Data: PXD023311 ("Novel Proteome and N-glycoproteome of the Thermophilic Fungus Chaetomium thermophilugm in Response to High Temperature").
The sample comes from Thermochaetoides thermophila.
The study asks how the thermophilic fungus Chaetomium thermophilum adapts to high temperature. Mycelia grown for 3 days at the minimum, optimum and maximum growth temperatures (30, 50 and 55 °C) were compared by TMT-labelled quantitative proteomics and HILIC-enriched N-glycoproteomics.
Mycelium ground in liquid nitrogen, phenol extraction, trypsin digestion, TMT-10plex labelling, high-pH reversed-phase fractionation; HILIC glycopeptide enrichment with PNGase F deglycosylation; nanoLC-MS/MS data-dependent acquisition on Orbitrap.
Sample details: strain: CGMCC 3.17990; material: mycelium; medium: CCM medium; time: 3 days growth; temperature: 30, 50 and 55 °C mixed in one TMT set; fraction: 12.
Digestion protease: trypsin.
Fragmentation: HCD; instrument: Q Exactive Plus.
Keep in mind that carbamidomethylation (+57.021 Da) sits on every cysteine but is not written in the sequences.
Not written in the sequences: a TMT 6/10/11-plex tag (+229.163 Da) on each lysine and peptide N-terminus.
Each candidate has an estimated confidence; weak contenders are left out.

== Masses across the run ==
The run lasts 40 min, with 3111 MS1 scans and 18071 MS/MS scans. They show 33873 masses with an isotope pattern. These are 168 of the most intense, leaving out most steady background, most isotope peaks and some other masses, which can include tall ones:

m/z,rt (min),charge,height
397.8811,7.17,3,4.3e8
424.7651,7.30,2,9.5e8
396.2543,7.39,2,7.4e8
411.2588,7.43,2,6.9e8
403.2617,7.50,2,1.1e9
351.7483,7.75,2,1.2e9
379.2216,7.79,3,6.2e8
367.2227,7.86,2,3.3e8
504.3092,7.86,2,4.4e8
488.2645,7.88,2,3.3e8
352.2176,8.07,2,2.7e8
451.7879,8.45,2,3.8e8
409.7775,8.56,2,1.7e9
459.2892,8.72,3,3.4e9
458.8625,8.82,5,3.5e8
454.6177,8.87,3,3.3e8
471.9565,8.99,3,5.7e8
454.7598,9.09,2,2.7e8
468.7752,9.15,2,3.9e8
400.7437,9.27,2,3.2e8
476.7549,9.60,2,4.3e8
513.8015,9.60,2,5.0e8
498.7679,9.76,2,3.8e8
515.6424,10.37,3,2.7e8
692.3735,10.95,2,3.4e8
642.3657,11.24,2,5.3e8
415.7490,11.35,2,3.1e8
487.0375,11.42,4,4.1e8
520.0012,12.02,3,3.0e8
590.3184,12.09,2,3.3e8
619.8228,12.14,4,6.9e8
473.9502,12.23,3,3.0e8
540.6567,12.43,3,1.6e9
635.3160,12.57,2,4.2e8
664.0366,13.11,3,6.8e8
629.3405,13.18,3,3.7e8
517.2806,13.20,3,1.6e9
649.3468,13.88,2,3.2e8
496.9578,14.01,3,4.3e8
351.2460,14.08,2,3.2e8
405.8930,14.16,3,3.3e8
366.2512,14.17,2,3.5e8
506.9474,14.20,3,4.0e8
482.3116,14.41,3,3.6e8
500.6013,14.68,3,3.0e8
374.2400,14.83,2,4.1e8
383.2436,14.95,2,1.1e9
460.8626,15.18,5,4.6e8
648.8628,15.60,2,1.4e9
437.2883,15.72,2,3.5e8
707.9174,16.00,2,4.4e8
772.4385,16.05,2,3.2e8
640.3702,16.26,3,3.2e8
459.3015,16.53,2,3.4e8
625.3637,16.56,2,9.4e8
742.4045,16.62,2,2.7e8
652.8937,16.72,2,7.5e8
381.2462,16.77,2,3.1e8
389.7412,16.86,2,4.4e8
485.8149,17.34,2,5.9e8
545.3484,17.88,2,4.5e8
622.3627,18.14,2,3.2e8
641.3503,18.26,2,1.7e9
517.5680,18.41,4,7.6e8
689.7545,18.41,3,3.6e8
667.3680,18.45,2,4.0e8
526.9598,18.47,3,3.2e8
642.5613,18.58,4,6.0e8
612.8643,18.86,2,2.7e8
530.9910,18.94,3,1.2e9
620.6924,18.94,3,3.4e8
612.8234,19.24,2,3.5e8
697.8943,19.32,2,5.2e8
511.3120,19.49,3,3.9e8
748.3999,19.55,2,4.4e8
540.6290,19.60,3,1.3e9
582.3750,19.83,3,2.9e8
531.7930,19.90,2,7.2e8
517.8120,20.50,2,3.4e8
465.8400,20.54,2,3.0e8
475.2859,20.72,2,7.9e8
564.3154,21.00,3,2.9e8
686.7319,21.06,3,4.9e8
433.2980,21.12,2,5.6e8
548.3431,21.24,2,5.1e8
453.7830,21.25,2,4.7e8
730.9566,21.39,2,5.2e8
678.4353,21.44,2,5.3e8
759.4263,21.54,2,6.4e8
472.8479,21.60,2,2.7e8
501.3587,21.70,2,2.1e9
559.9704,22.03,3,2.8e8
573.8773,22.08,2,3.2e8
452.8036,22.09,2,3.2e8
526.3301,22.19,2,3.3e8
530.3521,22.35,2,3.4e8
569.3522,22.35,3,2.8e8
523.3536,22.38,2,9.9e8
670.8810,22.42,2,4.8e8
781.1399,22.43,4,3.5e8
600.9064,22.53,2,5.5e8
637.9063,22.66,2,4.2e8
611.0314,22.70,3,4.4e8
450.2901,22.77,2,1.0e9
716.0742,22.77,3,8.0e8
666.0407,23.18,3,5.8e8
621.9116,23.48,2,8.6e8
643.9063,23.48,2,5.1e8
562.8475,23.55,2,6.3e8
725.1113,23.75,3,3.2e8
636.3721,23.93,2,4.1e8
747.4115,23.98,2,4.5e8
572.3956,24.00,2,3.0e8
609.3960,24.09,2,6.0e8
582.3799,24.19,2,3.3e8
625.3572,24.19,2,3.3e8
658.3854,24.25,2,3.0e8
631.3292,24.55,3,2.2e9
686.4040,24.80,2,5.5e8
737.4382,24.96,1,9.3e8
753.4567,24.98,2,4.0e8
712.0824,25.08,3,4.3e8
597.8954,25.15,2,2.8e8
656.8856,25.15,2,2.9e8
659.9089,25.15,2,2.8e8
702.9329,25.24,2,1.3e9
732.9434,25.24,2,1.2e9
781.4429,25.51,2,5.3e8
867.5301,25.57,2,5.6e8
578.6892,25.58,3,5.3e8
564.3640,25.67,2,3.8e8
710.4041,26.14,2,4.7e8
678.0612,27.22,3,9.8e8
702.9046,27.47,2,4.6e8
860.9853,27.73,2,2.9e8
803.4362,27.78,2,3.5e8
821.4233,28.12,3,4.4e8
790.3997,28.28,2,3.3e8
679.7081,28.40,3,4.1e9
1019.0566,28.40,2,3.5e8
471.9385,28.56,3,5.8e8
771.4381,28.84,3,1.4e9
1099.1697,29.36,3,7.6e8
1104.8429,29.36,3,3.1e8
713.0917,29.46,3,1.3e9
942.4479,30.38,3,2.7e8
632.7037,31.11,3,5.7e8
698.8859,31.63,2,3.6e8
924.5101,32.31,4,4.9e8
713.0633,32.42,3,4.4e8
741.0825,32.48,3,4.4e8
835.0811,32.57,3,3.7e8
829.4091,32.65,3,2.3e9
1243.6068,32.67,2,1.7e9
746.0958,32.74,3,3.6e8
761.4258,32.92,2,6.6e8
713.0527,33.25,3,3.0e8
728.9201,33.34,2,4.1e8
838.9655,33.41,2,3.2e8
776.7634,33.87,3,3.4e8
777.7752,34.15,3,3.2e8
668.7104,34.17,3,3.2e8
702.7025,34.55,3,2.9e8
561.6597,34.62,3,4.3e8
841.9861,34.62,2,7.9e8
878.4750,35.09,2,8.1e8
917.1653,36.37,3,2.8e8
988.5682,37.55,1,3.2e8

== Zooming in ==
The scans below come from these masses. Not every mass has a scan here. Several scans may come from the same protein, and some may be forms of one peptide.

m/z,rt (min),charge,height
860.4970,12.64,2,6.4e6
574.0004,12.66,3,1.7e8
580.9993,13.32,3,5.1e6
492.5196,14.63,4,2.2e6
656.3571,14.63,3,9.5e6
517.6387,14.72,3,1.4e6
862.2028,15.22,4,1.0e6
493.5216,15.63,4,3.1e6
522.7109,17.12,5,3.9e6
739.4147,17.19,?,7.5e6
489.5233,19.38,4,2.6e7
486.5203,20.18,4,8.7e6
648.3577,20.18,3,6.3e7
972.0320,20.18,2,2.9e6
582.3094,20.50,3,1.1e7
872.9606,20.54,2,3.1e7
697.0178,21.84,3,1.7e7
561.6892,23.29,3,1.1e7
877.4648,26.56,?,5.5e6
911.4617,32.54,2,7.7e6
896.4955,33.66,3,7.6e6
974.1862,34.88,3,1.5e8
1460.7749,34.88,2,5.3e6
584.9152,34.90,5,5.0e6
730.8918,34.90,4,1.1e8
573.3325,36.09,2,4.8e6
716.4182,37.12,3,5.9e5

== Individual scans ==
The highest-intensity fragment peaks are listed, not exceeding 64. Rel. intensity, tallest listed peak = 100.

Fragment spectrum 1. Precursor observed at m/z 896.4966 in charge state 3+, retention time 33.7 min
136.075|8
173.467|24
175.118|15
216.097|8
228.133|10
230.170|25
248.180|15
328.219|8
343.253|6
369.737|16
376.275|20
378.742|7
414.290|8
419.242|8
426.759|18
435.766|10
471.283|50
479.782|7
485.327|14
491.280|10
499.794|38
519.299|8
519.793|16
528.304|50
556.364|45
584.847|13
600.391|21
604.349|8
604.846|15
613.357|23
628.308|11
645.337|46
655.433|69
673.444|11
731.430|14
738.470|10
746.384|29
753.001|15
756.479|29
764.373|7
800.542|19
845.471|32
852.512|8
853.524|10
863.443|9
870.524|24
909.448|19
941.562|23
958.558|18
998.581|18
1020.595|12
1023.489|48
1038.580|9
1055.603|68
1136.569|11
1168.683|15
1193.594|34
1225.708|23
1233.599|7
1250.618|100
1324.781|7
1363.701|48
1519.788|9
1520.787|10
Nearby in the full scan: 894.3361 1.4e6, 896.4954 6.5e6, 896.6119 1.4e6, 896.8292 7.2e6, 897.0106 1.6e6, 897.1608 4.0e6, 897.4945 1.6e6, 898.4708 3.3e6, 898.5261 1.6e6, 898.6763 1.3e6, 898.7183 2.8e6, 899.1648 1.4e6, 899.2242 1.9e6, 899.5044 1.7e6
Proposed sequence: LAAAVTNAGGLGVLGGINYTPEMLR, almost certain
From: 2-nitropropane dioxygenase-like protein (CTHT_0038630, G0S8M6, Chaetomium thermophilum)
Peak annotations:
immonium Y 136.08
y1+ 175.12
internal TN 216.10
internal IN 228.13
cleaved tag 230.17
b1+ 343.25
b2+ 414.29
y3+ 419.24
b3+ 485.33
b4+ 556.36
y5-NH3+ 628.31
y5+ 645.34
b5+ 655.43
b6-H2O+ 738.47
y6+ 746.38
b6+ 756.48
b7-H2O+ 852.51
b7+ 870.52
y7+ 909.45
b8+ 941.56
b9+ 998.58
y8+ 1023.49
b10-NH3+ 1038.58
b10+ 1055.60
y9+ 1136.57
b11+ 1168.68
y10+ 1193.59
b12+ 1225.71
y11-NH3+ 1233.60
y11+ 1250.62
b13+ 1324.78
y12+ 1363.70
y14+ 1519.79
y14+ M+1 1520.79

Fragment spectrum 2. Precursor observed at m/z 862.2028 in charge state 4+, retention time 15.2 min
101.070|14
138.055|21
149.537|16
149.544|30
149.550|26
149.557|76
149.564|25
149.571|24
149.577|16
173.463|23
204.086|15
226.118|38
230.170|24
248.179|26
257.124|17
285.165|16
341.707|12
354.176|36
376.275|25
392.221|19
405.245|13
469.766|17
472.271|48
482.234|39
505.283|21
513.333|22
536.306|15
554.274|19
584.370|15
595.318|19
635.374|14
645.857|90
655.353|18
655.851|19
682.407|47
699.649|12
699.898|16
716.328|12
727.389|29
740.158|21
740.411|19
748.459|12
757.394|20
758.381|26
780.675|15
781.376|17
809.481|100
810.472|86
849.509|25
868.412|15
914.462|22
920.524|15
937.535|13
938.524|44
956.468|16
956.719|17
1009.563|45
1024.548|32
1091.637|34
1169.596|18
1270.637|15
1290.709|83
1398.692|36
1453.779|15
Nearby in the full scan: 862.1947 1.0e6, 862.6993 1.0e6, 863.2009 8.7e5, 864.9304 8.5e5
Proposed sequence: NQPLQQACTQPQQQLYPQQQPQAHK, almost certain
From: Cryptic loci regulator 2 N-terminal domain-containing protein (CTHT_0034380, G0S668, Chaetomium thermophilum)
Peak annotations:
immonium Q 101.07
internal QP 226.12
cleaved tag 230.17
internal QQ 257.12
internal QPQ 354.18
y1+ 376.28
y5++ 405.25
b2+ 472.27
internal QPQQ 482.23
y2+ 513.33
y3+ 584.37
internal PQQQL 595.32
y9++ 645.86
b4+ 682.41
y10++ 727.39
internal PQQQLY 758.38
y5+ 809.48
b5+ 810.47
y6+ 937.54
b6+ 938.52
b7+ 1009.56
y15++ 1024.55
b8+ 1169.60
b9+ 1270.64
y9+ 1290.71
b10+ 1398.69
y10+ 1453.78

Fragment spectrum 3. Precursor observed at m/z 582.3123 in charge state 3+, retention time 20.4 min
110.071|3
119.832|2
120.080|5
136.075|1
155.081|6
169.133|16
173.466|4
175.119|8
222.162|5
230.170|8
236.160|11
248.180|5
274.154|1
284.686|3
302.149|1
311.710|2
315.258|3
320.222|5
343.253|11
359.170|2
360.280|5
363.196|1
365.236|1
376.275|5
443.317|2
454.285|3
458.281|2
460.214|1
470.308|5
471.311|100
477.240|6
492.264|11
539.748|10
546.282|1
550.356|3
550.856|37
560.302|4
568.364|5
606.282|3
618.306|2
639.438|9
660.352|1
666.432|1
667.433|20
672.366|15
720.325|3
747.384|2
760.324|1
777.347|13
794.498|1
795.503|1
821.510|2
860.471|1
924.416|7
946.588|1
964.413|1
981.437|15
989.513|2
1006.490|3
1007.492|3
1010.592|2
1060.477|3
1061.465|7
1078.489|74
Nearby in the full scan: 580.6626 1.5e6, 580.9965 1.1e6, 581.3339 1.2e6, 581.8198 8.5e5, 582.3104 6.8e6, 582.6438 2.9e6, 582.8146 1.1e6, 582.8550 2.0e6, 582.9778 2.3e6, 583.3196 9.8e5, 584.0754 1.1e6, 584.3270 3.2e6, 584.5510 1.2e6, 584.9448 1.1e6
Proposed sequence: IQPVPGFGNENSTR, almost certain
From: Putative ribosome associated protein (CTHT_0006310, G0RYD6, Chaetomium thermophilum)
Peak annotations:
immonium F 120.08
internal PG 155.08
y1+ 175.12
cleaved tag 230.17
internal PGF 302.15
a1+ 315.26
b1+ 343.25
internal PGFG 359.17
y3+ 363.20
a2+ 443.32
b2-NH3+ 454.29
y4-NH3+ 460.21
b2+ 471.31
y4+ 477.24
y10++ 539.75
b3-H2O+ 550.36
b3+ 568.36
y5+ 606.28
a4+ 639.44
b4+ 667.43
y6+ 720.33
y7-NH3+ 760.32
y7+ 777.35
b6+ 821.51
y8+ 924.42
y9-NH3+ 964.41
y9+ 981.44
y10-H2O+ 1060.48
y10-NH3+ 1061.47
y10+ 1078.49

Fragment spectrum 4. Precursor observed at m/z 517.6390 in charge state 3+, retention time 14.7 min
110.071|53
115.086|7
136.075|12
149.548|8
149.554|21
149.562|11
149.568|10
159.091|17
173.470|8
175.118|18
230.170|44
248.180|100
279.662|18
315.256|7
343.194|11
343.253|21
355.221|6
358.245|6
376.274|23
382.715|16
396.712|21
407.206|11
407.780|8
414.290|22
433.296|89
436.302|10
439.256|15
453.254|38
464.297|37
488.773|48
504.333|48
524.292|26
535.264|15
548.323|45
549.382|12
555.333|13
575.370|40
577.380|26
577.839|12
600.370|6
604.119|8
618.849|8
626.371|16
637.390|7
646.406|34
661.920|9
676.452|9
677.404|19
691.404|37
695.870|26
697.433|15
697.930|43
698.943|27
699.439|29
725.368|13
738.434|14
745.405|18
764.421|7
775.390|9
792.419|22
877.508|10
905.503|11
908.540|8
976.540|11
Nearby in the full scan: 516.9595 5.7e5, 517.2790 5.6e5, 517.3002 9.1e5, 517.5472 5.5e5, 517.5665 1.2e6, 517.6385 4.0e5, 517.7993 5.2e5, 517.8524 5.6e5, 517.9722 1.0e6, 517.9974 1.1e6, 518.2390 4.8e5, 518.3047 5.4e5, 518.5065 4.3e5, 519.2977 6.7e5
Proposed sequence: RGDAYLAAAGK, almost certain
From: 2-nitropropane dioxygenase-like protein (CTHT_0038630, G0S8M6, Chaetomium thermophilum)
Peak annotations:
immonium Y 136.08
cleaved tag 230.17
b3++ 279.66
y1+ 376.27
b5++ 396.71
y2+ 433.30
b6++ 453.25
b7++ 488.77
y3+ 504.33
b8++ 524.29
y4+ 575.37
y5+ 646.41
a5+ 764.42
b5-NH3+ 775.39
b5+ 792.42
a6+ 877.51
b6+ 905.50
b7+ 976.54

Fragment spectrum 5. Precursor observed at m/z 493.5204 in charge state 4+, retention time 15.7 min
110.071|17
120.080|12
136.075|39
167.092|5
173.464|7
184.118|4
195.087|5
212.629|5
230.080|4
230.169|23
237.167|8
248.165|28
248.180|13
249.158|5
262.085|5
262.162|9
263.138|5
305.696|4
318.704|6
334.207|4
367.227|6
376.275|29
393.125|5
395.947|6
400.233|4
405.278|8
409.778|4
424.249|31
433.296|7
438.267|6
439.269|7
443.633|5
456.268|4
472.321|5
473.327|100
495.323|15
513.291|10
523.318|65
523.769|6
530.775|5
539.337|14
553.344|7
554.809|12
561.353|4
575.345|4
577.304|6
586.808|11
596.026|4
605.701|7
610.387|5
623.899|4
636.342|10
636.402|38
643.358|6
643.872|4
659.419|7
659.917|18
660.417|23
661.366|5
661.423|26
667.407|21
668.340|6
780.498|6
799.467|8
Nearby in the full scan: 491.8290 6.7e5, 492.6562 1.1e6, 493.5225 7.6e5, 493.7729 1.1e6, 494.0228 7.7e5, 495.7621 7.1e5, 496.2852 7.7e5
Proposed sequence: HGVLYM(ox)NMIGHPK, almost certain
From: 2-nitropropane dioxygenase-like protein (CTHT_0038630, G0S8M6, Chaetomium thermophilum)
Peak annotations:
immonium H 110.07
immonium Y 136.08
internal GH-CO 167.09
b1++ 184.12
internal GH 195.09
b2++ 212.63
cleaved tag 230.17
y2++ 237.17
internal M(ox)N 262.09
b3++ 262.16
y3++ 305.70
b4++ 318.70
y4++ 334.21
b1+ 367.23
y1+ 376.28
internal M(ox)NM 393.13
b5++ 400.23
b2+ 424.25
y6++ 456.27
y2+ 473.33
a3+ 495.32
y7++ 513.29
b3+ 523.32
b7++ 530.78
y8-CH4SO++ 554.81
y8++ 586.81
y3+ 610.39
y9-CH4SO++ 636.34
b4+ 636.40
y4+ 667.41
y9++ 668.34
y5+ 780.50
b5+ 799.47

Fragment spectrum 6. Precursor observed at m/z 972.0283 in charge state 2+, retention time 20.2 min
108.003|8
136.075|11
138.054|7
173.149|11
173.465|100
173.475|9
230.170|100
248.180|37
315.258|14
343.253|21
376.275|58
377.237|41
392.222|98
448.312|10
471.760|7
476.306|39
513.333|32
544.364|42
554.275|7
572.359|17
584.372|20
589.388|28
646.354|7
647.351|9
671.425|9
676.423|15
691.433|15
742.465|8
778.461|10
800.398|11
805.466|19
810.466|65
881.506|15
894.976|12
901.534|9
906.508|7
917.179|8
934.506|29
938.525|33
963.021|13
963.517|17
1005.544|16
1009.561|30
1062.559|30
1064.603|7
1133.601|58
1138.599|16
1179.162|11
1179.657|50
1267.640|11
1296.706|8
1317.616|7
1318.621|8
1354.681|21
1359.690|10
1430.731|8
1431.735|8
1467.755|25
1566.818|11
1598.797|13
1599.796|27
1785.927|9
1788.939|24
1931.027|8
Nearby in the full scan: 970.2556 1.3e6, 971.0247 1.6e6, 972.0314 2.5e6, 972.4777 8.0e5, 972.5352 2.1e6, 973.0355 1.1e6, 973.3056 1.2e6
Proposed sequence: FVLSEEAGAPEAHK, highly likely
From: 2-nitropropane dioxygenase-like protein (CTHT_0038630, G0S8M6, Chaetomium thermophilum)
Peak annotations:
cleaved tag 230.17
y1+ 376.28
b1+ 377.24
a2+ 448.31
b2+ 476.31
y2+ 513.33
y3+ 584.37
b3+ 589.39
b4+ 676.42
b5+ 805.47
y5+ 810.47
y6+ 881.51
a6+ 906.51
b6+ 934.51
y7+ 938.53
precursor-H2O++ 963.02
precursor-NH3++ 963.52
b7+ 1005.54
y8+ 1009.56
b8+ 1062.56
b9+ 1133.60
y9+ 1138.60
y10+ 1267.64
y11+ 1354.68
b11+ 1359.69
b12+ 1430.73
b12+ M+1 1431.74
y12+ 1467.76
y13+ 1566.82

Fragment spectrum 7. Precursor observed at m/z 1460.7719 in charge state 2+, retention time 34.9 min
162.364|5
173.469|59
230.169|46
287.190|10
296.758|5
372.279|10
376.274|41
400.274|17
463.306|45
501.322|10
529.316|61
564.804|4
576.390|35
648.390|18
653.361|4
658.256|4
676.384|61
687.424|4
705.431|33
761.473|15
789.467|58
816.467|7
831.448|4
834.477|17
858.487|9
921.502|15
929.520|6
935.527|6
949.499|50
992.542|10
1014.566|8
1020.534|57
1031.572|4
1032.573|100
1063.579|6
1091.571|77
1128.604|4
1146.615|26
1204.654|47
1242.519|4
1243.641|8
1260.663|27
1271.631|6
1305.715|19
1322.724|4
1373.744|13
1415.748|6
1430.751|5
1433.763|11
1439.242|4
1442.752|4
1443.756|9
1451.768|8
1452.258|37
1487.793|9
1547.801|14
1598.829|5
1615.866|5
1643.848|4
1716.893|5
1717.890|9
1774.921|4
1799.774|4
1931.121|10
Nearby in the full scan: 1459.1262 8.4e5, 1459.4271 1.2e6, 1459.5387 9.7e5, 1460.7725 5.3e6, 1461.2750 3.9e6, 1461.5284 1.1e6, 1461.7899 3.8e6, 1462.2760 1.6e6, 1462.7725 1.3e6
Proposed sequence: GLEFLCAALTQNLNNPTEELSK, almost certain
From: Putative glycolipid transporter protein (CTHT_0030870, G0S465, Chaetomium thermophilum)
Peak annotations:
cleaved tag 230.17
b1+ 287.19
a2+ 372.28
y1+ 376.27
b2+ 400.27
y2+ 463.31
a3+ 501.32
b3+ 529.32
y3+ 576.39
a4+ 648.39
b4+ 676.38
y4-H2O+ 687.42
y4+ 705.43
a5+ 761.47
b5+ 789.47
y5-H2O+ 816.47
y5+ 834.48
a6+ 921.50
y6+ 935.53
b6+ 949.50
a7+ 992.54
y7-H2O+ 1014.57
b7+ 1020.53
y7+ 1032.57
a8+ 1063.58
b8+ 1091.57
y8-H2O+ 1128.60
y8+ 1146.62
b9+ 1204.65
y9-NH3+ 1243.64
y9+ 1260.66
y10+ 1373.74
b11-H2O+ 1415.75
b11+ 1433.76
precursor-H2O++ 1451.77
precursor-NH3++ 1452.26
y11+ 1487.79
b12+ 1547.80
y12-NH3+ 1598.83
b13-NH3+ 1643.85
y13+ 1716.89
y13+ M+1 1717.89
b14+ 1774.92

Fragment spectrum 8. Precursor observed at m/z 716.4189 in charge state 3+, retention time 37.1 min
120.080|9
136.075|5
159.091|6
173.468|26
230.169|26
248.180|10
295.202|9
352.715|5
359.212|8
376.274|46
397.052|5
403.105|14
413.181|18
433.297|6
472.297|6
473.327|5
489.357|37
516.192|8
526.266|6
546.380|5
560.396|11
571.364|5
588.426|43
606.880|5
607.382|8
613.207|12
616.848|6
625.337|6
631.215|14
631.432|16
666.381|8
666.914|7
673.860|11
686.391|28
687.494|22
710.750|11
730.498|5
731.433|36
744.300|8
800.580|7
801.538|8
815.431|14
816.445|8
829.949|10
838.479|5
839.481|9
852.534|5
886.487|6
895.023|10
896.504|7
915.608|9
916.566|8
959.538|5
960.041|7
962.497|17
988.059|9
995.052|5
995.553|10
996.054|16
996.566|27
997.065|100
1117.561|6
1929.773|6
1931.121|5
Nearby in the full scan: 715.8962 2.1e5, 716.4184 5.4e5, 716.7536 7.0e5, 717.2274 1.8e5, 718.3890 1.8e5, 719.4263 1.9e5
Proposed sequence: EIVDEFIRDAVAAIK, almost certain
From: 2-nitropropane dioxygenase-like protein (CTHT_0038630, G0S8M6, Chaetomium thermophilum)
Peak annotations:
immonium F 120.08
cleaved tag 230.17
b1+ 359.21
y1+ 376.27
b2+ 472.30
y2+ 489.36
y3+ 560.40
b3+ 571.36
y4+ 631.43
y10++ 666.91
b9++ 673.86
b4+ 686.39
precursor-NH3+++ 710.75
y5+ 730.50
y11++ 731.43
y6+ 801.54
b5+ 815.43
b13++ 829.95
y13++ 838.48
b14++ 886.49
y14++ 895.02
y7+ 916.57
b6+ 962.50

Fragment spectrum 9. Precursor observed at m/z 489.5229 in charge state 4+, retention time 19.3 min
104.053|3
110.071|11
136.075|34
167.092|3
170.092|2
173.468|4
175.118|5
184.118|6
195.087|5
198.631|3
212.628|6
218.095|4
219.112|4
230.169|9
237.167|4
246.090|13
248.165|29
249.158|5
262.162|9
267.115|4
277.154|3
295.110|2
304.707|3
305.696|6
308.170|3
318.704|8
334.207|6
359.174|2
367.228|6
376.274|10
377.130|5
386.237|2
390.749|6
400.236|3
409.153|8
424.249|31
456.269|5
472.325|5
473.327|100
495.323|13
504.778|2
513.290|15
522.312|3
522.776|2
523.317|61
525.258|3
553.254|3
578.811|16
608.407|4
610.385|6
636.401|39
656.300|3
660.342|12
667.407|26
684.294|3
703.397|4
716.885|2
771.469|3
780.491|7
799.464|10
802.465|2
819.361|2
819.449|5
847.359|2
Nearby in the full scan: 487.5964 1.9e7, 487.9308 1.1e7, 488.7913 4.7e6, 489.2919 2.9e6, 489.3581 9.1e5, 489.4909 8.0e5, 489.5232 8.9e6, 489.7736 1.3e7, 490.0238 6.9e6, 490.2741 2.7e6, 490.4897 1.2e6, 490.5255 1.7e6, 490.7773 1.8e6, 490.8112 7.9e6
Against scan 5, this peptide measures about 15.99 Da lighter. Recurring here: that scan's y2++, y3+, y3++, y4+, y4++, y5+, y6++ and y7++. Moved by the same mass, divided by the ion's charge: that scan's b7++ to 522.78, y8++ to 578.81, y9++ to 660.34.
Proposed sequence: HGVLYMNMIGHPK, almost certain
From: 2-nitropropane dioxygenase-like protein (CTHT_0038630, G0S8M6, Chaetomium thermophilum)
Peak annotations:
immonium M 104.05
immonium H 110.07
immonium Y 136.08
internal GH-CO 167.09
b1++ 184.12
internal GH 195.09
b2++ 212.63
internal MN-CO 218.10
cleaved tag 230.17
y2++ 237.17
internal MN 246.09
internal LY-CO 249.16
b3++ 262.16
internal YM-CO 267.12
internal LY 277.15
internal YM 295.11
y3++ 305.70
internal IGH 308.17
b4++ 318.70
y4++ 334.21
internal NMI 359.17
b1+ 367.23
y1+ 376.27
internal MNM 377.13
y5++ 390.75
b5++ 400.24
internal YMN 409.15
b2+ 424.25
y6++ 456.27
y2+ 473.33
a3+ 495.32
y7-NH3++ 504.78
y7++ 513.29
b7++ 522.78
b3+ 523.32
y8++ 578.81
a4+ 608.41
y3+ 610.39
b4+ 636.40
y9++ 660.34
y4+ 667.41
y10++ 716.89
a5+ 771.47
y5+ 780.49
b5+ 799.46

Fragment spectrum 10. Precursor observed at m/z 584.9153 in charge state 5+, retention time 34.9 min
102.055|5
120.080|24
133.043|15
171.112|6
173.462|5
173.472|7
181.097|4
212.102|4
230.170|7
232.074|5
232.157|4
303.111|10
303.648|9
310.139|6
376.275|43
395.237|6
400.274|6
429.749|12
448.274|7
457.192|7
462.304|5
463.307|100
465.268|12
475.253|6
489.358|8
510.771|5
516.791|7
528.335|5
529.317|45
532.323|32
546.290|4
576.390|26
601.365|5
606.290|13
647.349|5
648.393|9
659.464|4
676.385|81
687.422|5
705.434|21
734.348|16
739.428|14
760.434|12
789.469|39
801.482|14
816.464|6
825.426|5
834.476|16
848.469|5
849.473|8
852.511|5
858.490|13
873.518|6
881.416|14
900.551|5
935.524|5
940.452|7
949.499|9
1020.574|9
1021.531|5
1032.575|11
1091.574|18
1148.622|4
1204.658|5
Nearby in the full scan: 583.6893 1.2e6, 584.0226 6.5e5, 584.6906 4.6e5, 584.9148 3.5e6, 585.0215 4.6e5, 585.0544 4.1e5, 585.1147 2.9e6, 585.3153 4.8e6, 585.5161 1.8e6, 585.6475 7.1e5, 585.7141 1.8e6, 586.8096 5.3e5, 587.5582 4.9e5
Same neutral mass as scan 7, at another charge and at about the same time. The peaks in common include scan 7's b9+, y1+, y2+, y3+, y4+, y5+, y6+ and y7+.
Proposed sequence: GLEFLCAALTQNLNNPTEELSK, almost certain
From: Putative glycolipid transporter protein (CTHT_0030870, G0S465, Chaetomium thermophilum)
Peak annotations:
immonium E 102.06
immonium F 120.08
immonium C(cam) 133.04
internal NP 212.10
cleaved tag 230.17
internal CA 232.07
y2++ 232.16
internal CAA 303.11
y1+ 376.28
b2+ 400.27
internal PTEE 457.19
y2+ 463.31
y7++ 516.79
b3+ 529.32
y3+ 576.39
a4+ 648.39
b4+ 676.39
y4-H2O+ 687.42
y4+ 705.43
b5+ 789.47
y5-H2O+ 816.46
y5+ 834.48
y6+ 935.52
b6+ 949.50
y7+ 1032.58
b8+ 1091.57
b9+ 1204.66

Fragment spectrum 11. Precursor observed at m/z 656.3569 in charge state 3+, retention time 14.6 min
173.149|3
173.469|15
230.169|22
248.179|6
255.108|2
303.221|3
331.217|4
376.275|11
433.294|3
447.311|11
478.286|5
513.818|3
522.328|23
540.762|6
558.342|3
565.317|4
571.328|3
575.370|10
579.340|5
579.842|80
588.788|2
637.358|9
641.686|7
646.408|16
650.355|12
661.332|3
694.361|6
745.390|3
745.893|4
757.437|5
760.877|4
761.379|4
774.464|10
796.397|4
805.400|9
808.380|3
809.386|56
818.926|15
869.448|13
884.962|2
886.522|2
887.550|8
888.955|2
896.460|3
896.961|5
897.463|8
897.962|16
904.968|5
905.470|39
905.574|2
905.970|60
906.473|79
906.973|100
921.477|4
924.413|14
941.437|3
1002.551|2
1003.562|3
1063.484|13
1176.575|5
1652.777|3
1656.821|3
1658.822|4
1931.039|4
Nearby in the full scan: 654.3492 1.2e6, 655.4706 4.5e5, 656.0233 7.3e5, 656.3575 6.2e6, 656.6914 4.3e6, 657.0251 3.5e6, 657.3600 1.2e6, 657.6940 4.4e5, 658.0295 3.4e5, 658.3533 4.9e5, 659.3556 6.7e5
Proposed sequence: TFSEDDRIQAQAK, almost certain
From: Putative ribosome associated protein (CTHT_0006310, G0RYD6, Chaetomium thermophilum)
Peak annotations:
cleaved tag 230.17
a1+ 303.22
b1+ 331.22
y1+ 376.28
y2+ 447.31
b2+ 478.29
y7-NH3++ 513.82
y7++ 522.33
b7++ 540.76
y3-NH3+ 558.34
b3+ 565.32
y8-NH3++ 571.33
y3+ 575.37
y8++ 579.84
b8-NH3++ 588.79
y9++ 637.36
y4+ 646.41
precursor-H2O+++ 650.36
b9++ 661.33
b4+ 694.36
y11++ 745.39
y11++ M+1 745.89
y5-NH3+ 757.44
b11++ 760.88
b11++ M+1 761.38
y5+ 774.46
b12++ 796.40
b5+ 809.39
y12++ 818.93
y6+ 887.55
b6+ 924.41
b7-NH3+ 1063.48
b8-NH3+ 1176.58

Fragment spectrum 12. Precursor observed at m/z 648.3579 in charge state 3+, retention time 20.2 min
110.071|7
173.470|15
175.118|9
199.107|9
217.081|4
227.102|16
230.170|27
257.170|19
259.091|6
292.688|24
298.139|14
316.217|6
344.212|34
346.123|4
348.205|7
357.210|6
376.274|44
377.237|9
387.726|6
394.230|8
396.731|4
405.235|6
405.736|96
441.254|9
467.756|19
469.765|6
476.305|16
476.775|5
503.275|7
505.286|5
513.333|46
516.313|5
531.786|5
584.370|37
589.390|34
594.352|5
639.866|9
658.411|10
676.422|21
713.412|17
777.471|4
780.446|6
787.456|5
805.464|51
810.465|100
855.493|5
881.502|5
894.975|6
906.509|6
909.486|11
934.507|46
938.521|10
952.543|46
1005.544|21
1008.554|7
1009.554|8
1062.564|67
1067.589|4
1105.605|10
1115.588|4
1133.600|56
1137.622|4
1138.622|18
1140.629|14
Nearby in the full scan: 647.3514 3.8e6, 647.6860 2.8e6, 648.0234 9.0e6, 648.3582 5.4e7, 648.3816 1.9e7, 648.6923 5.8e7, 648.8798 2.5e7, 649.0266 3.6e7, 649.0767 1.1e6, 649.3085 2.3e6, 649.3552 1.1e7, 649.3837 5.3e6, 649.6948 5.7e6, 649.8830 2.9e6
The same neutral mass as scan 6, in a different charge state and at about the same time. The peaks in common include scan 6's b9+, y1+, y2+, y3+, y5+, y6+, y7+ and y8+.
Proposed sequence: FVLSEEAGAPEAHK, almost certain
From: 2-nitropropane dioxygenase-like protein (CTHT_0038630, G0S8M6, Chaetomium thermophilum)
Peak annotations:
immonium H 110.07
internal PE-CO 199.11
internal SE 217.08
internal PE 227.10
cleaved tag 230.17
y2++ 257.17
internal EE 259.09
y3++ 292.69
internal APE 298.14
internal SEE 346.12
y4-H2O++ 348.21
y4++ 357.21
y1+ 376.27
b1+ 377.24
y5-H2O++ 396.73
y5++ 405.74
y6++ 441.25
y7++ 469.77
b2+ 476.31
y8++ 505.29
y2+ 513.33
y3+ 584.37
b3+ 589.39
b4-H2O+ 658.41
b4+ 676.42
y4+ 713.41
a5+ 777.47
b5-H2O+ 787.46
b5+ 805.46
y5+ 810.47
y6+ 881.50
a6+ 906.51
b6+ 934.51
y7+ 938.52
b7+ 1005.54
y8+ 1009.55
b8+ 1062.56
a9+ 1105.61
b9-H2O+ 1115.59
b9+ 1133.60
Further peaks fit a co-eluting peptide: NPPIEEVIR [z=2] - y1+ 175.12, y4+ 516.31, b5+ 780.45, y7+ 855.49, b6+ 909.49, y8+ 952.54, b7+ 1008.55

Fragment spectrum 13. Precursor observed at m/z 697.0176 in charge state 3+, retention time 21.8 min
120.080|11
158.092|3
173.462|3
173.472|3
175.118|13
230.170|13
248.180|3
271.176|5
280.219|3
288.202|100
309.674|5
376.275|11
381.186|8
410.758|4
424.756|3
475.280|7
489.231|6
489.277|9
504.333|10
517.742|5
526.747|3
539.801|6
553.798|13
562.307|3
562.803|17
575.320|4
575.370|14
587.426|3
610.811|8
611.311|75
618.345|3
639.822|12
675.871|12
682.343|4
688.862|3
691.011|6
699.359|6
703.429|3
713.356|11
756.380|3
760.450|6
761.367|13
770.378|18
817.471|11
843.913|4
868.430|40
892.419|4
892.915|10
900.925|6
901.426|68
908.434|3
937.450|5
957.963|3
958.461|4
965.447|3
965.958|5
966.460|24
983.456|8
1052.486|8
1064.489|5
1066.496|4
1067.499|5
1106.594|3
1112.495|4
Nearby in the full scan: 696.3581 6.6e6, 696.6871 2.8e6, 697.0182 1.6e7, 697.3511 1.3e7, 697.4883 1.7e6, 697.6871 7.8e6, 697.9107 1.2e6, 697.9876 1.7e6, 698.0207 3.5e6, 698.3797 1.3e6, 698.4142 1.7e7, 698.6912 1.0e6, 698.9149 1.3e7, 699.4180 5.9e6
Proposed sequence: KTCEEN(deam)GFNFDLR, almost certain
From: Methylenetetrahydrofolate dehydrogenase [NAD(+)] (CTHT_0009210, G0S093, Chaetomium thermophilum)
Peak annotations:
immonium F 120.08
y1-NH3+ 158.09
y1+ 175.12
cleaved tag 230.17
y2-NH3+ 271.18
y2+ 288.20
b3++ 424.76
b4++ 489.28
b5++ 553.80
b1+ 587.43
b6++ 611.31
b7++ 639.82
precursor-H2O+++ 691.01
b8++ 713.36
b9-H2O++ 761.37
b9++ 770.38
b10++ 843.91
y7+ 868.43
b11-H2O++ 892.42
b11-NH3++ 892.92
b11++ 901.43
b12++ 957.96
b12++ M+1 958.46
y8-H2O+ 965.45
y8+ 983.46
b5+ 1106.59
y9+ 1112.50

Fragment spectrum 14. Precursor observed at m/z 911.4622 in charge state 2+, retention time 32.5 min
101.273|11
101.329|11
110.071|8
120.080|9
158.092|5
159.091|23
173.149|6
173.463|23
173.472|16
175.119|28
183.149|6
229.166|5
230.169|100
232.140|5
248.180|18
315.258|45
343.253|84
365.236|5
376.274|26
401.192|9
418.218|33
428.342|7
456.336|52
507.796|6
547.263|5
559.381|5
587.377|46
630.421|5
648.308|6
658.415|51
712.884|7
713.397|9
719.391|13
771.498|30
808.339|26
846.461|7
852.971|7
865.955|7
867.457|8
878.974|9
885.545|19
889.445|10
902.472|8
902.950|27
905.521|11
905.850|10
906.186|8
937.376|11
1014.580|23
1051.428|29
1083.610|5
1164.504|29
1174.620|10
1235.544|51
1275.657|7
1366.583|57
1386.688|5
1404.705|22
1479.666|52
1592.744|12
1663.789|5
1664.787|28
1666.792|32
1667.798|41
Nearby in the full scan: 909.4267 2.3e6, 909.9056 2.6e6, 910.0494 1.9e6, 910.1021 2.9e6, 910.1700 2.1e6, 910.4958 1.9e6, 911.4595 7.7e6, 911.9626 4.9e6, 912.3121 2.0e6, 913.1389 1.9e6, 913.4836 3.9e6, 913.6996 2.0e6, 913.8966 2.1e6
Proposed sequence: LLMALNECTEWGR, almost certain
From: AP complex subunit beta (CTHT_0019150, G0S302, Chaetomium thermophilum)
Peak annotations:
y1-NH3+ 158.09
immonium W 159.09
y1+ 175.12
cleaved tag 230.17
y2+ 232.14
a1+ 315.26
b1+ 343.25
y3-NH3+ 401.19
y3+ 418.22
a2+ 428.34
b2+ 456.34
y4+ 547.26
a3+ 559.38
b3+ 587.38
a4+ 630.42
y5+ 648.31
b4+ 658.42
b5+ 771.50
y6+ 808.34
b6+ 885.55
precursor-NH3++ 902.95
y7+ 937.38
b7+ 1014.58
y8+ 1051.43
y9+ 1164.50
b8+ 1174.62
y10+ 1235.54
b9+ 1275.66
y11+ 1366.58
b10-H2O+ 1386.69
b10+ 1404.71
y12+ 1479.67

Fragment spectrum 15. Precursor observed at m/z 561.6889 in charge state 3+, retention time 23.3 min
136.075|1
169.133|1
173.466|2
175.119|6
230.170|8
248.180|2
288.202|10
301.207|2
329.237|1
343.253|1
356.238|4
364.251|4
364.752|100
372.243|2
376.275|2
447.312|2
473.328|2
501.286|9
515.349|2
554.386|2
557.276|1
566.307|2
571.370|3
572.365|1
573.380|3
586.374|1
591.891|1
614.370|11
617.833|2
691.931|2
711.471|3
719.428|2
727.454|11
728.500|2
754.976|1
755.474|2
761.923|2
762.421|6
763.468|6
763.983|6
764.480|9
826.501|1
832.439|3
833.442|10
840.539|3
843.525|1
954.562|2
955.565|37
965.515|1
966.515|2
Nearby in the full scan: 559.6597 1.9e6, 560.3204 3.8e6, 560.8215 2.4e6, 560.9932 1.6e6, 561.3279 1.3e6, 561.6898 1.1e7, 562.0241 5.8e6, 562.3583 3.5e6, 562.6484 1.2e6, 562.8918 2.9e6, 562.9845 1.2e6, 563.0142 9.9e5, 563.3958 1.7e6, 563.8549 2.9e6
Proposed sequence: AAEILLDPVKR, almost certain
From: Putative ribosome associated protein (CTHT_0006310, G0RYD6, Chaetomium thermophilum)
Peak annotations:
y1+ 175.12
cleaved tag 230.17
b1+ 301.21
y4-NH3++ 356.24
y4++ 364.75
b2+ 372.24
b3+ 501.29
y2-NH3+ 515.35
internal PVK 554.39
a4+ 586.37
y8++ 591.89
b4+ 614.37
y10++ 691.93
y4-NH3+ 711.47
b5+ 727.45
y4+ 728.50
b10++ 754.98
b10++ M+1 755.47
y5-NH3+ 826.50
b6+ 840.54
y5+ 843.53
b7+ 955.57

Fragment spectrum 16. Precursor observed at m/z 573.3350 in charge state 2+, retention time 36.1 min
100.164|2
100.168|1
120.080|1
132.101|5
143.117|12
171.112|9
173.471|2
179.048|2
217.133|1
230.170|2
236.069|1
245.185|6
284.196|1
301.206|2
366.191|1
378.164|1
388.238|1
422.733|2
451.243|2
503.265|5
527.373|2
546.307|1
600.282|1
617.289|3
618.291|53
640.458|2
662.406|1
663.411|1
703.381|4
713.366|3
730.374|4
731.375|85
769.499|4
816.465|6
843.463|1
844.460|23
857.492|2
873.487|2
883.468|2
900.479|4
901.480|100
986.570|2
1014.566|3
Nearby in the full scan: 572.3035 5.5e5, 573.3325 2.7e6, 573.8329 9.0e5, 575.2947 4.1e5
Proposed sequence: ASDDLLGLL, almost certain
From: AP complex subunit beta (CTHT_0019150, G0S302, Chaetomium thermophilum)
Peak annotations:
y1+ 132.10
internal LG-CO 143.12
internal LG 171.11
cleaved tag 230.17
y2+ 245.19
y3-H2O+ 284.20
b1+ 301.21
b2+ 388.24
b3+ 503.27
b4-H2O+ 600.28
b4+ 618.29
a5+ 703.38
b5-H2O+ 713.37
b5+ 731.38
a6+ 816.47
b6+ 844.46
a7+ 873.49
b7-H2O+ 883.47
b7+ 901.48
a8+ 986.57
b8+ 1014.57

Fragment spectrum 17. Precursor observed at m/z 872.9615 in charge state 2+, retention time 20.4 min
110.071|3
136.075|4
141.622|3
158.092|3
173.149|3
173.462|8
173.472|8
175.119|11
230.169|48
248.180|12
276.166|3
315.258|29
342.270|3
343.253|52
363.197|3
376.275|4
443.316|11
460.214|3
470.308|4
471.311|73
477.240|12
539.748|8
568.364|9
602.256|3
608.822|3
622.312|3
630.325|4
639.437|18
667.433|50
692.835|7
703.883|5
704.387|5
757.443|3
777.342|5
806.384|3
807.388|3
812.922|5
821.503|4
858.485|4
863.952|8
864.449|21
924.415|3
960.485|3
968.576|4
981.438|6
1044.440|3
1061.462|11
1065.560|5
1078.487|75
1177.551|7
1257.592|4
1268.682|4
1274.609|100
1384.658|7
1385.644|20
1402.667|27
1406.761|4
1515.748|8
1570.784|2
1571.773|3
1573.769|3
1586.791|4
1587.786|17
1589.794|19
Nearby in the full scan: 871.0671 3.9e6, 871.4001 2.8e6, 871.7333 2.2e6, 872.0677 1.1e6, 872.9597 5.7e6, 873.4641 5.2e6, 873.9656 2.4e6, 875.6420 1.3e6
Same neutral mass as scan 3, at another charge and at about the same time. Shared peaks include that scan's y1+, y3+, y4+, y7+, y8+, y9+, y10+ and y10++.
Proposed sequence: IQPVPGFGNENSTR, almost certain
From: Putative ribosome associated protein (CTHT_0006310, G0RYD6, Chaetomium thermophilum)
Peak annotations:
y1-NH3+ 158.09
y1+ 175.12
cleaved tag 230.17
y2+ 276.17
a1+ 315.26
b1+ 343.25
y3+ 363.20
a2+ 443.32
y4-NH3+ 460.21
b2+ 471.31
y4+ 477.24
y10++ 539.75
b3+ 568.36
internal PGFGNE 602.26
a4+ 639.44
b4+ 667.43
y13-H2O++ 692.84
y7+ 777.34
b6+ 821.50
precursor-H2O++ 863.95
precursor-NH3++ 864.45
y8+ 924.42
b7+ 968.58
y9+ 981.44
y10-NH3+ 1061.46
y10+ 1078.49
y11+ 1177.55
y12-NH3+ 1257.59
b10+ 1268.68
y12+ 1274.61
y13-H2O+ 1384.66
y13-NH3+ 1385.64
y13+ 1402.67

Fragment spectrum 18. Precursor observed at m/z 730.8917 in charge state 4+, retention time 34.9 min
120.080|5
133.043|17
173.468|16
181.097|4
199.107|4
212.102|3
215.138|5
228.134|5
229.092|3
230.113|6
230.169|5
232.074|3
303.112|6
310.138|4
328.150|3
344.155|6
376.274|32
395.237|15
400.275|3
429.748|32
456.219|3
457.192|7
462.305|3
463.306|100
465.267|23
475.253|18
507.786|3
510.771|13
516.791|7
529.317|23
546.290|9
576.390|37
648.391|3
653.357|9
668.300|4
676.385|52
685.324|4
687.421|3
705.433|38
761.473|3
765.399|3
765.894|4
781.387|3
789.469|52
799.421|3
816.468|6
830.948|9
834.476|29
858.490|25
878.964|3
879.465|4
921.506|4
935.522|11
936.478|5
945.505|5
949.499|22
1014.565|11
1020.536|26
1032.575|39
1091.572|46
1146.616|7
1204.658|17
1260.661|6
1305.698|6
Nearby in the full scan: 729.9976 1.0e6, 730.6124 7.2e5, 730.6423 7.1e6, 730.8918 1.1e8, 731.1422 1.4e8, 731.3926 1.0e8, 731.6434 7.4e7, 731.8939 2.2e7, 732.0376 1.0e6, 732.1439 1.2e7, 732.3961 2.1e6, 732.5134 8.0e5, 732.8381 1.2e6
Same neutral mass as scan 10, at another charge and at about the same time. Shared peaks include scan 10's y1+, y2+, y3+, y4+, y5+, y6+, y7+ and y7++.
Proposed sequence: GLEFLCAALTQNLNNPTEELSK, almost certain
From: Putative glycolipid transporter protein (CTHT_0030870, G0S465, Chaetomium thermophilum)
Peak annotations:
immonium F 120.08
immonium C(cam) 133.04
internal PT-H2O 181.10
internal PT 199.11
internal NP 212.10
internal LT 215.14
internal NL 228.13
internal NN 229.09
internal TQ 230.11
cleaved tag 230.17
internal CA 232.07
internal CAA 303.11
internal PTE-H2O 310.14
internal PTE 328.15
internal TQN 344.16
y1+ 376.27
b2+ 400.28
internal NLNN 456.22
internal PTEE 457.19
y2+ 463.31
y7-H2O++ 507.79
y7++ 516.79
b3+ 529.32
y3+ 576.39
a4+ 648.39
b4+ 676.39
y4-H2O+ 687.42
y4+ 705.43
a5+ 761.47
b5+ 789.47
y12-H2O++ 799.42
y5-H2O+ 816.47
y5+ 834.48
a6+ 921.51
y6+ 935.52
b6+ 949.50
y7-H2O+ 1014.57
b7+ 1020.54
y7+ 1032.58
b8+ 1091.57
y8+ 1146.62
b9+ 1204.66
y9+ 1260.66
b10+ 1305.70

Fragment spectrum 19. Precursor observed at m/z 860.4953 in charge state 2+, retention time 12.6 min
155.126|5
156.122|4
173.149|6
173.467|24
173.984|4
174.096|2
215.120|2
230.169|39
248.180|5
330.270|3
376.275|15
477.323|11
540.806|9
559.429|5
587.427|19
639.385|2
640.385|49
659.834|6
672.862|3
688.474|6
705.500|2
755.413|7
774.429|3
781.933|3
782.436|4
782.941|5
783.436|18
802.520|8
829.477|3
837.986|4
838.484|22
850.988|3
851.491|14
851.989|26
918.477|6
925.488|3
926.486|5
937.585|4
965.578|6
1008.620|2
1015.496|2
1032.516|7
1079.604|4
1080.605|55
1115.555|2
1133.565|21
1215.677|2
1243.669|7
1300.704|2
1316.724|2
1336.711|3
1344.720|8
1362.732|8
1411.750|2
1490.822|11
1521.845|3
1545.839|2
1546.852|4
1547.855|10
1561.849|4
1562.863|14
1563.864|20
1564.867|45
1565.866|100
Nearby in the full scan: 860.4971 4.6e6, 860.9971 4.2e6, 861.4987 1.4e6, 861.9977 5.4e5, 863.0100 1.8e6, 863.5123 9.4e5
Proposed sequence: KTNYDYTK, almost certain
From: 2-nitropropane dioxygenase-like protein (CTHT_0038630, G0S8M6, Chaetomium thermophilum)
Peak annotations:
cleaved tag 230.17
y1+ 376.28
y2+ 477.32
b5++ 540.81
a1+ 559.43
b1+ 587.43
y3+ 640.39
b7++ 672.86
b2+ 688.47
y4+ 755.41
b3+ 802.52
precursor-H2O++ 851.49
precursor-NH3++ 851.99
y5+ 918.48
a4+ 937.59
b4+ 965.58
y6-NH3+ 1015.50
y6+ 1032.52
b5+ 1080.61
y7-H2O+ 1115.56
y7+ 1133.57
a6+ 1215.68
b6+ 1243.67
a7+ 1316.72
b7+ 1344.72

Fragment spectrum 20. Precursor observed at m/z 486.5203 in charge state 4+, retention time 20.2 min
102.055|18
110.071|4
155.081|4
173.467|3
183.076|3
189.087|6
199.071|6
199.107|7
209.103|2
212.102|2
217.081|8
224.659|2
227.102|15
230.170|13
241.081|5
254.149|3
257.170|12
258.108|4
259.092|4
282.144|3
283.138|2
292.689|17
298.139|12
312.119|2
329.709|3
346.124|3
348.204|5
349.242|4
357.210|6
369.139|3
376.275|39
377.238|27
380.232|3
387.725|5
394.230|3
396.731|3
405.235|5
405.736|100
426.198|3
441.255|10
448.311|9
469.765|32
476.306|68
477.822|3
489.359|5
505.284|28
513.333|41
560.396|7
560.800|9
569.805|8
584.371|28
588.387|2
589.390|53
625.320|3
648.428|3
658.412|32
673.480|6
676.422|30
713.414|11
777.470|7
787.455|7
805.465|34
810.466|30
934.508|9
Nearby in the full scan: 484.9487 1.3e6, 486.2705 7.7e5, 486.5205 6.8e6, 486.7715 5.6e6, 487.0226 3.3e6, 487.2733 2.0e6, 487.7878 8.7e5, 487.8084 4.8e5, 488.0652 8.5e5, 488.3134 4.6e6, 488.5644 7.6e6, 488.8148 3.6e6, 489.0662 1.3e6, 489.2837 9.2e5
The same neutral mass as scan 12, in a different charge state and at about the same time. The peaks in common include scan 12's y3++, y4+, y4++, y5+, y5++, y6++, y7++ and y8++.
Proposed sequence: FVLSEEAGAPEAHK, almost certain
From: 2-nitropropane dioxygenase-like protein (CTHT_0038630, G0S8M6, Chaetomium thermophilum)
Peak annotations:
immonium E 102.06
immonium H 110.07
internal SE-CO 189.09
internal SE-H2O 199.07
internal PE-CO 199.11
internal AH 209.10
internal SE 217.08
internal PE 227.10
cleaved tag 230.17
internal EE-H2O 241.08
y2++ 257.17
internal EAG 258.11
internal EE 259.09
y3++ 292.69
internal APE 298.14
internal SEE 346.12
y4-H2O++ 348.20
a1+ 349.24
y4++ 357.21
y1+ 376.28
b1+ 377.24
y5-H2O++ 396.73
y5++ 405.74
y6++ 441.26
a2+ 448.31
y7++ 469.77
b2+ 476.31
y8++ 505.28
y2+ 513.33
y9-H2O++ 560.80
y9++ 569.81
y3+ 584.37
b3+ 589.39
y10-H2O++ 625.32
a4+ 648.43
b4-H2O+ 658.41
b4+ 676.42
y4+ 713.41
a5+ 777.47
b5-H2O+ 787.46
b5+ 805.47
y5+ 810.47
b6+ 934.51

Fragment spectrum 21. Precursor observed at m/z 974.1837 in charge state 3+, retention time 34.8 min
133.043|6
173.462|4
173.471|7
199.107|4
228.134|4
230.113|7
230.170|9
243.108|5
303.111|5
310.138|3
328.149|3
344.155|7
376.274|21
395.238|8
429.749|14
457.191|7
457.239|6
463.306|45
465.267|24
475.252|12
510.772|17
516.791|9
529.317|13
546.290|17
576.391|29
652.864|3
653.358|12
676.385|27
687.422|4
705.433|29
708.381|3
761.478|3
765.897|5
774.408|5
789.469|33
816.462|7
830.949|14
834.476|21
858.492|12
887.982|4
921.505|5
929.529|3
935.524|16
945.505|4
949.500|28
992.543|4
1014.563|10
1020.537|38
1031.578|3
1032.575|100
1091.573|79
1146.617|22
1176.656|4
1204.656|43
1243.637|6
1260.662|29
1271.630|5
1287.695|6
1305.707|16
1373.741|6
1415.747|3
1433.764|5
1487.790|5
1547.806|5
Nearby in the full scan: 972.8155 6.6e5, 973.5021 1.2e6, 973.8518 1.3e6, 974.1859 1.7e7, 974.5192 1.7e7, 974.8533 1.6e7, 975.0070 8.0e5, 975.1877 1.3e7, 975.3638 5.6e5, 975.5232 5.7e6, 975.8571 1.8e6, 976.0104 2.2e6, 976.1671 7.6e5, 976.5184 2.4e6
Same neutral mass as scan 7, in a different charge state and at about the same time. Recurring here: scan 7's y4+, y5+, y6+, y7+, y8+, y9+, y10+ and y11+.
Proposed sequence: GLEFLCAALTQNLNNPTEELSK, almost certain
From: Putative glycolipid transporter protein (CTHT_0030870, G0S465, Chaetomium thermophilum)
Peak annotations:
immonium C(cam) 133.04
internal PT 199.11
internal NL 228.13
internal TQ 230.11
cleaved tag 230.17
internal QN 243.11
internal CAA 303.11
internal PTE-H2O 310.14
internal PTE 328.15
internal TQN 344.16
y1+ 376.27
internal PTEE 457.19
internal LTQN 457.24
y2+ 463.31
y7++ 516.79
b3+ 529.32
y3+ 576.39
b4+ 676.39
y4-H2O+ 687.42
y4+ 705.43
a5+ 761.48
b5+ 789.47
y5-H2O+ 816.46
y5+ 834.48
a6+ 921.51
y6+ 935.52
b6+ 949.50
a7+ 992.54
y7-H2O+ 1014.56
b7+ 1020.54
y7+ 1032.58
b8+ 1091.57
y8+ 1146.62
a9+ 1176.66
b9+ 1204.66
y9-NH3+ 1243.64
y9+ 1260.66
b10-H2O+ 1287.70
b10+ 1305.71
y10+ 1373.74
b11-H2O+ 1415.75
b11+ 1433.76
y11+ 1487.79
b12+ 1547.81

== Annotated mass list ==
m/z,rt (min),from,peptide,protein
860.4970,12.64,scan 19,KTNYDYTK,2-nitropropane dioxygenase-like protein (G0S8M6)
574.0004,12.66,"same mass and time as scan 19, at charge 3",KTNYDYTK,2-nitropropane dioxygenase-like protein (G0S8M6)
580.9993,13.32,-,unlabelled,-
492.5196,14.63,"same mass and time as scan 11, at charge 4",TFSEDDRIQAQAK,Putative ribosome associated protein (G0RYD6)
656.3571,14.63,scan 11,TFSEDDRIQAQAK,Putative ribosome associated protein (G0RYD6)
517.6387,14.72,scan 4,RGDAYLAAAGK,2-nitropropane dioxygenase-like protein (G0S8M6)
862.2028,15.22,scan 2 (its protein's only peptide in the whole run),NQPLQQACTQPQQQLYPQQQPQAHK,Cryptic loci regulator 2 N-terminal domain-containing protein (G0S668) (rests on one peptide)
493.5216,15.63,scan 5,HGVLYM(ox)NMIGHPK,2-nitropropane dioxygenase-like protein (G0S8M6)
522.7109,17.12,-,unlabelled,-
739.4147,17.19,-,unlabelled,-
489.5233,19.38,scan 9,HGVLYMNMIGHPK,2-nitropropane dioxygenase-like protein (G0S8M6)
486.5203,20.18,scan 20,FVLSEEAGAPEAHK,2-nitropropane dioxygenase-like protein (G0S8M6)
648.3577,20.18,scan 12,FVLSEEAGAPEAHK,2-nitropropane dioxygenase-like protein (G0S8M6)
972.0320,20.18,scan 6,FVLSEEAGAPEAHK,2-nitropropane dioxygenase-like protein (G0S8M6)
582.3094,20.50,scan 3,IQPVPGFGNENSTR,Putative ribosome associated protein (G0RYD6)
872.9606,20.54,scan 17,IQPVPGFGNENSTR,Putative ribosome associated protein (G0RYD6)
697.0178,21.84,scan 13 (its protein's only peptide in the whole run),KTCEEN(deam)GFNFDLR,Methylenetetrahydrofolate dehydrogenase [NAD(+)] (G0S093) (rests on one peptide)
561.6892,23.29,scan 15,AAEILLDPVKR,Putative ribosome associated protein (G0RYD6)
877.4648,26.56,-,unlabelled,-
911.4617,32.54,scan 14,LLMALNECTEWGR,AP complex subunit beta (G0S302)
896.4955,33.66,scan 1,LAAAVTNAGGLGVLGGINYTPEMLR,2-nitropropane dioxygenase-like protein (G0S8M6)
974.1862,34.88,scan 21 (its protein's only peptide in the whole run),GLEFLCAALTQNLNNPTEELSK,Putative glycolipid transporter protein (G0S465) (rests on one peptide)
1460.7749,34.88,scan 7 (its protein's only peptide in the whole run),GLEFLCAALTQNLNNPTEELSK,Putative glycolipid transporter protein (G0S465) (rests on one peptide)
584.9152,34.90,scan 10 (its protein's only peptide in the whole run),GLEFLCAALTQNLNNPTEELSK,Putative glycolipid transporter protein (G0S465) (rests on one peptide)
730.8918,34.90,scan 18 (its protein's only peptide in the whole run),GLEFLCAALTQNLNNPTEELSK,Putative glycolipid transporter protein (G0S465) (rests on one peptide)
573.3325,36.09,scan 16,ASDDLLGLL,AP complex subunit beta (G0S302)
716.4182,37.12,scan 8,EIVDEFIRDAVAAIK,2-nitropropane dioxygenase-like protein (G0S8M6)

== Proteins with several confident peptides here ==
- Scans 1, 4, 5, 6, 8, 9, 12, 19 and 20: 6 peptides of 2-nitropropane dioxygenase-like protein (CTHT_0038630, G0S8M6, Chaetomium thermophilum). These scans cover residues 34-58, 90-97, 133-145, 228-241 and 354-379 of its 382 residues.
- Scans 3, 11, 15 and 17: 3 peptides of Putative ribosome associated protein (CTHT_0006310, G0RYD6, Chaetomium thermophilum). These scans cover residues 58-70, 155-165 and 207-220 of its 446 residues.
- Scans 14 and 16: 2 peptides of AP complex subunit beta (CTHT_0019150, G0S302, Chaetomium thermophilum). These scans cover residues 212-224 and 750-758 of its 758 residues.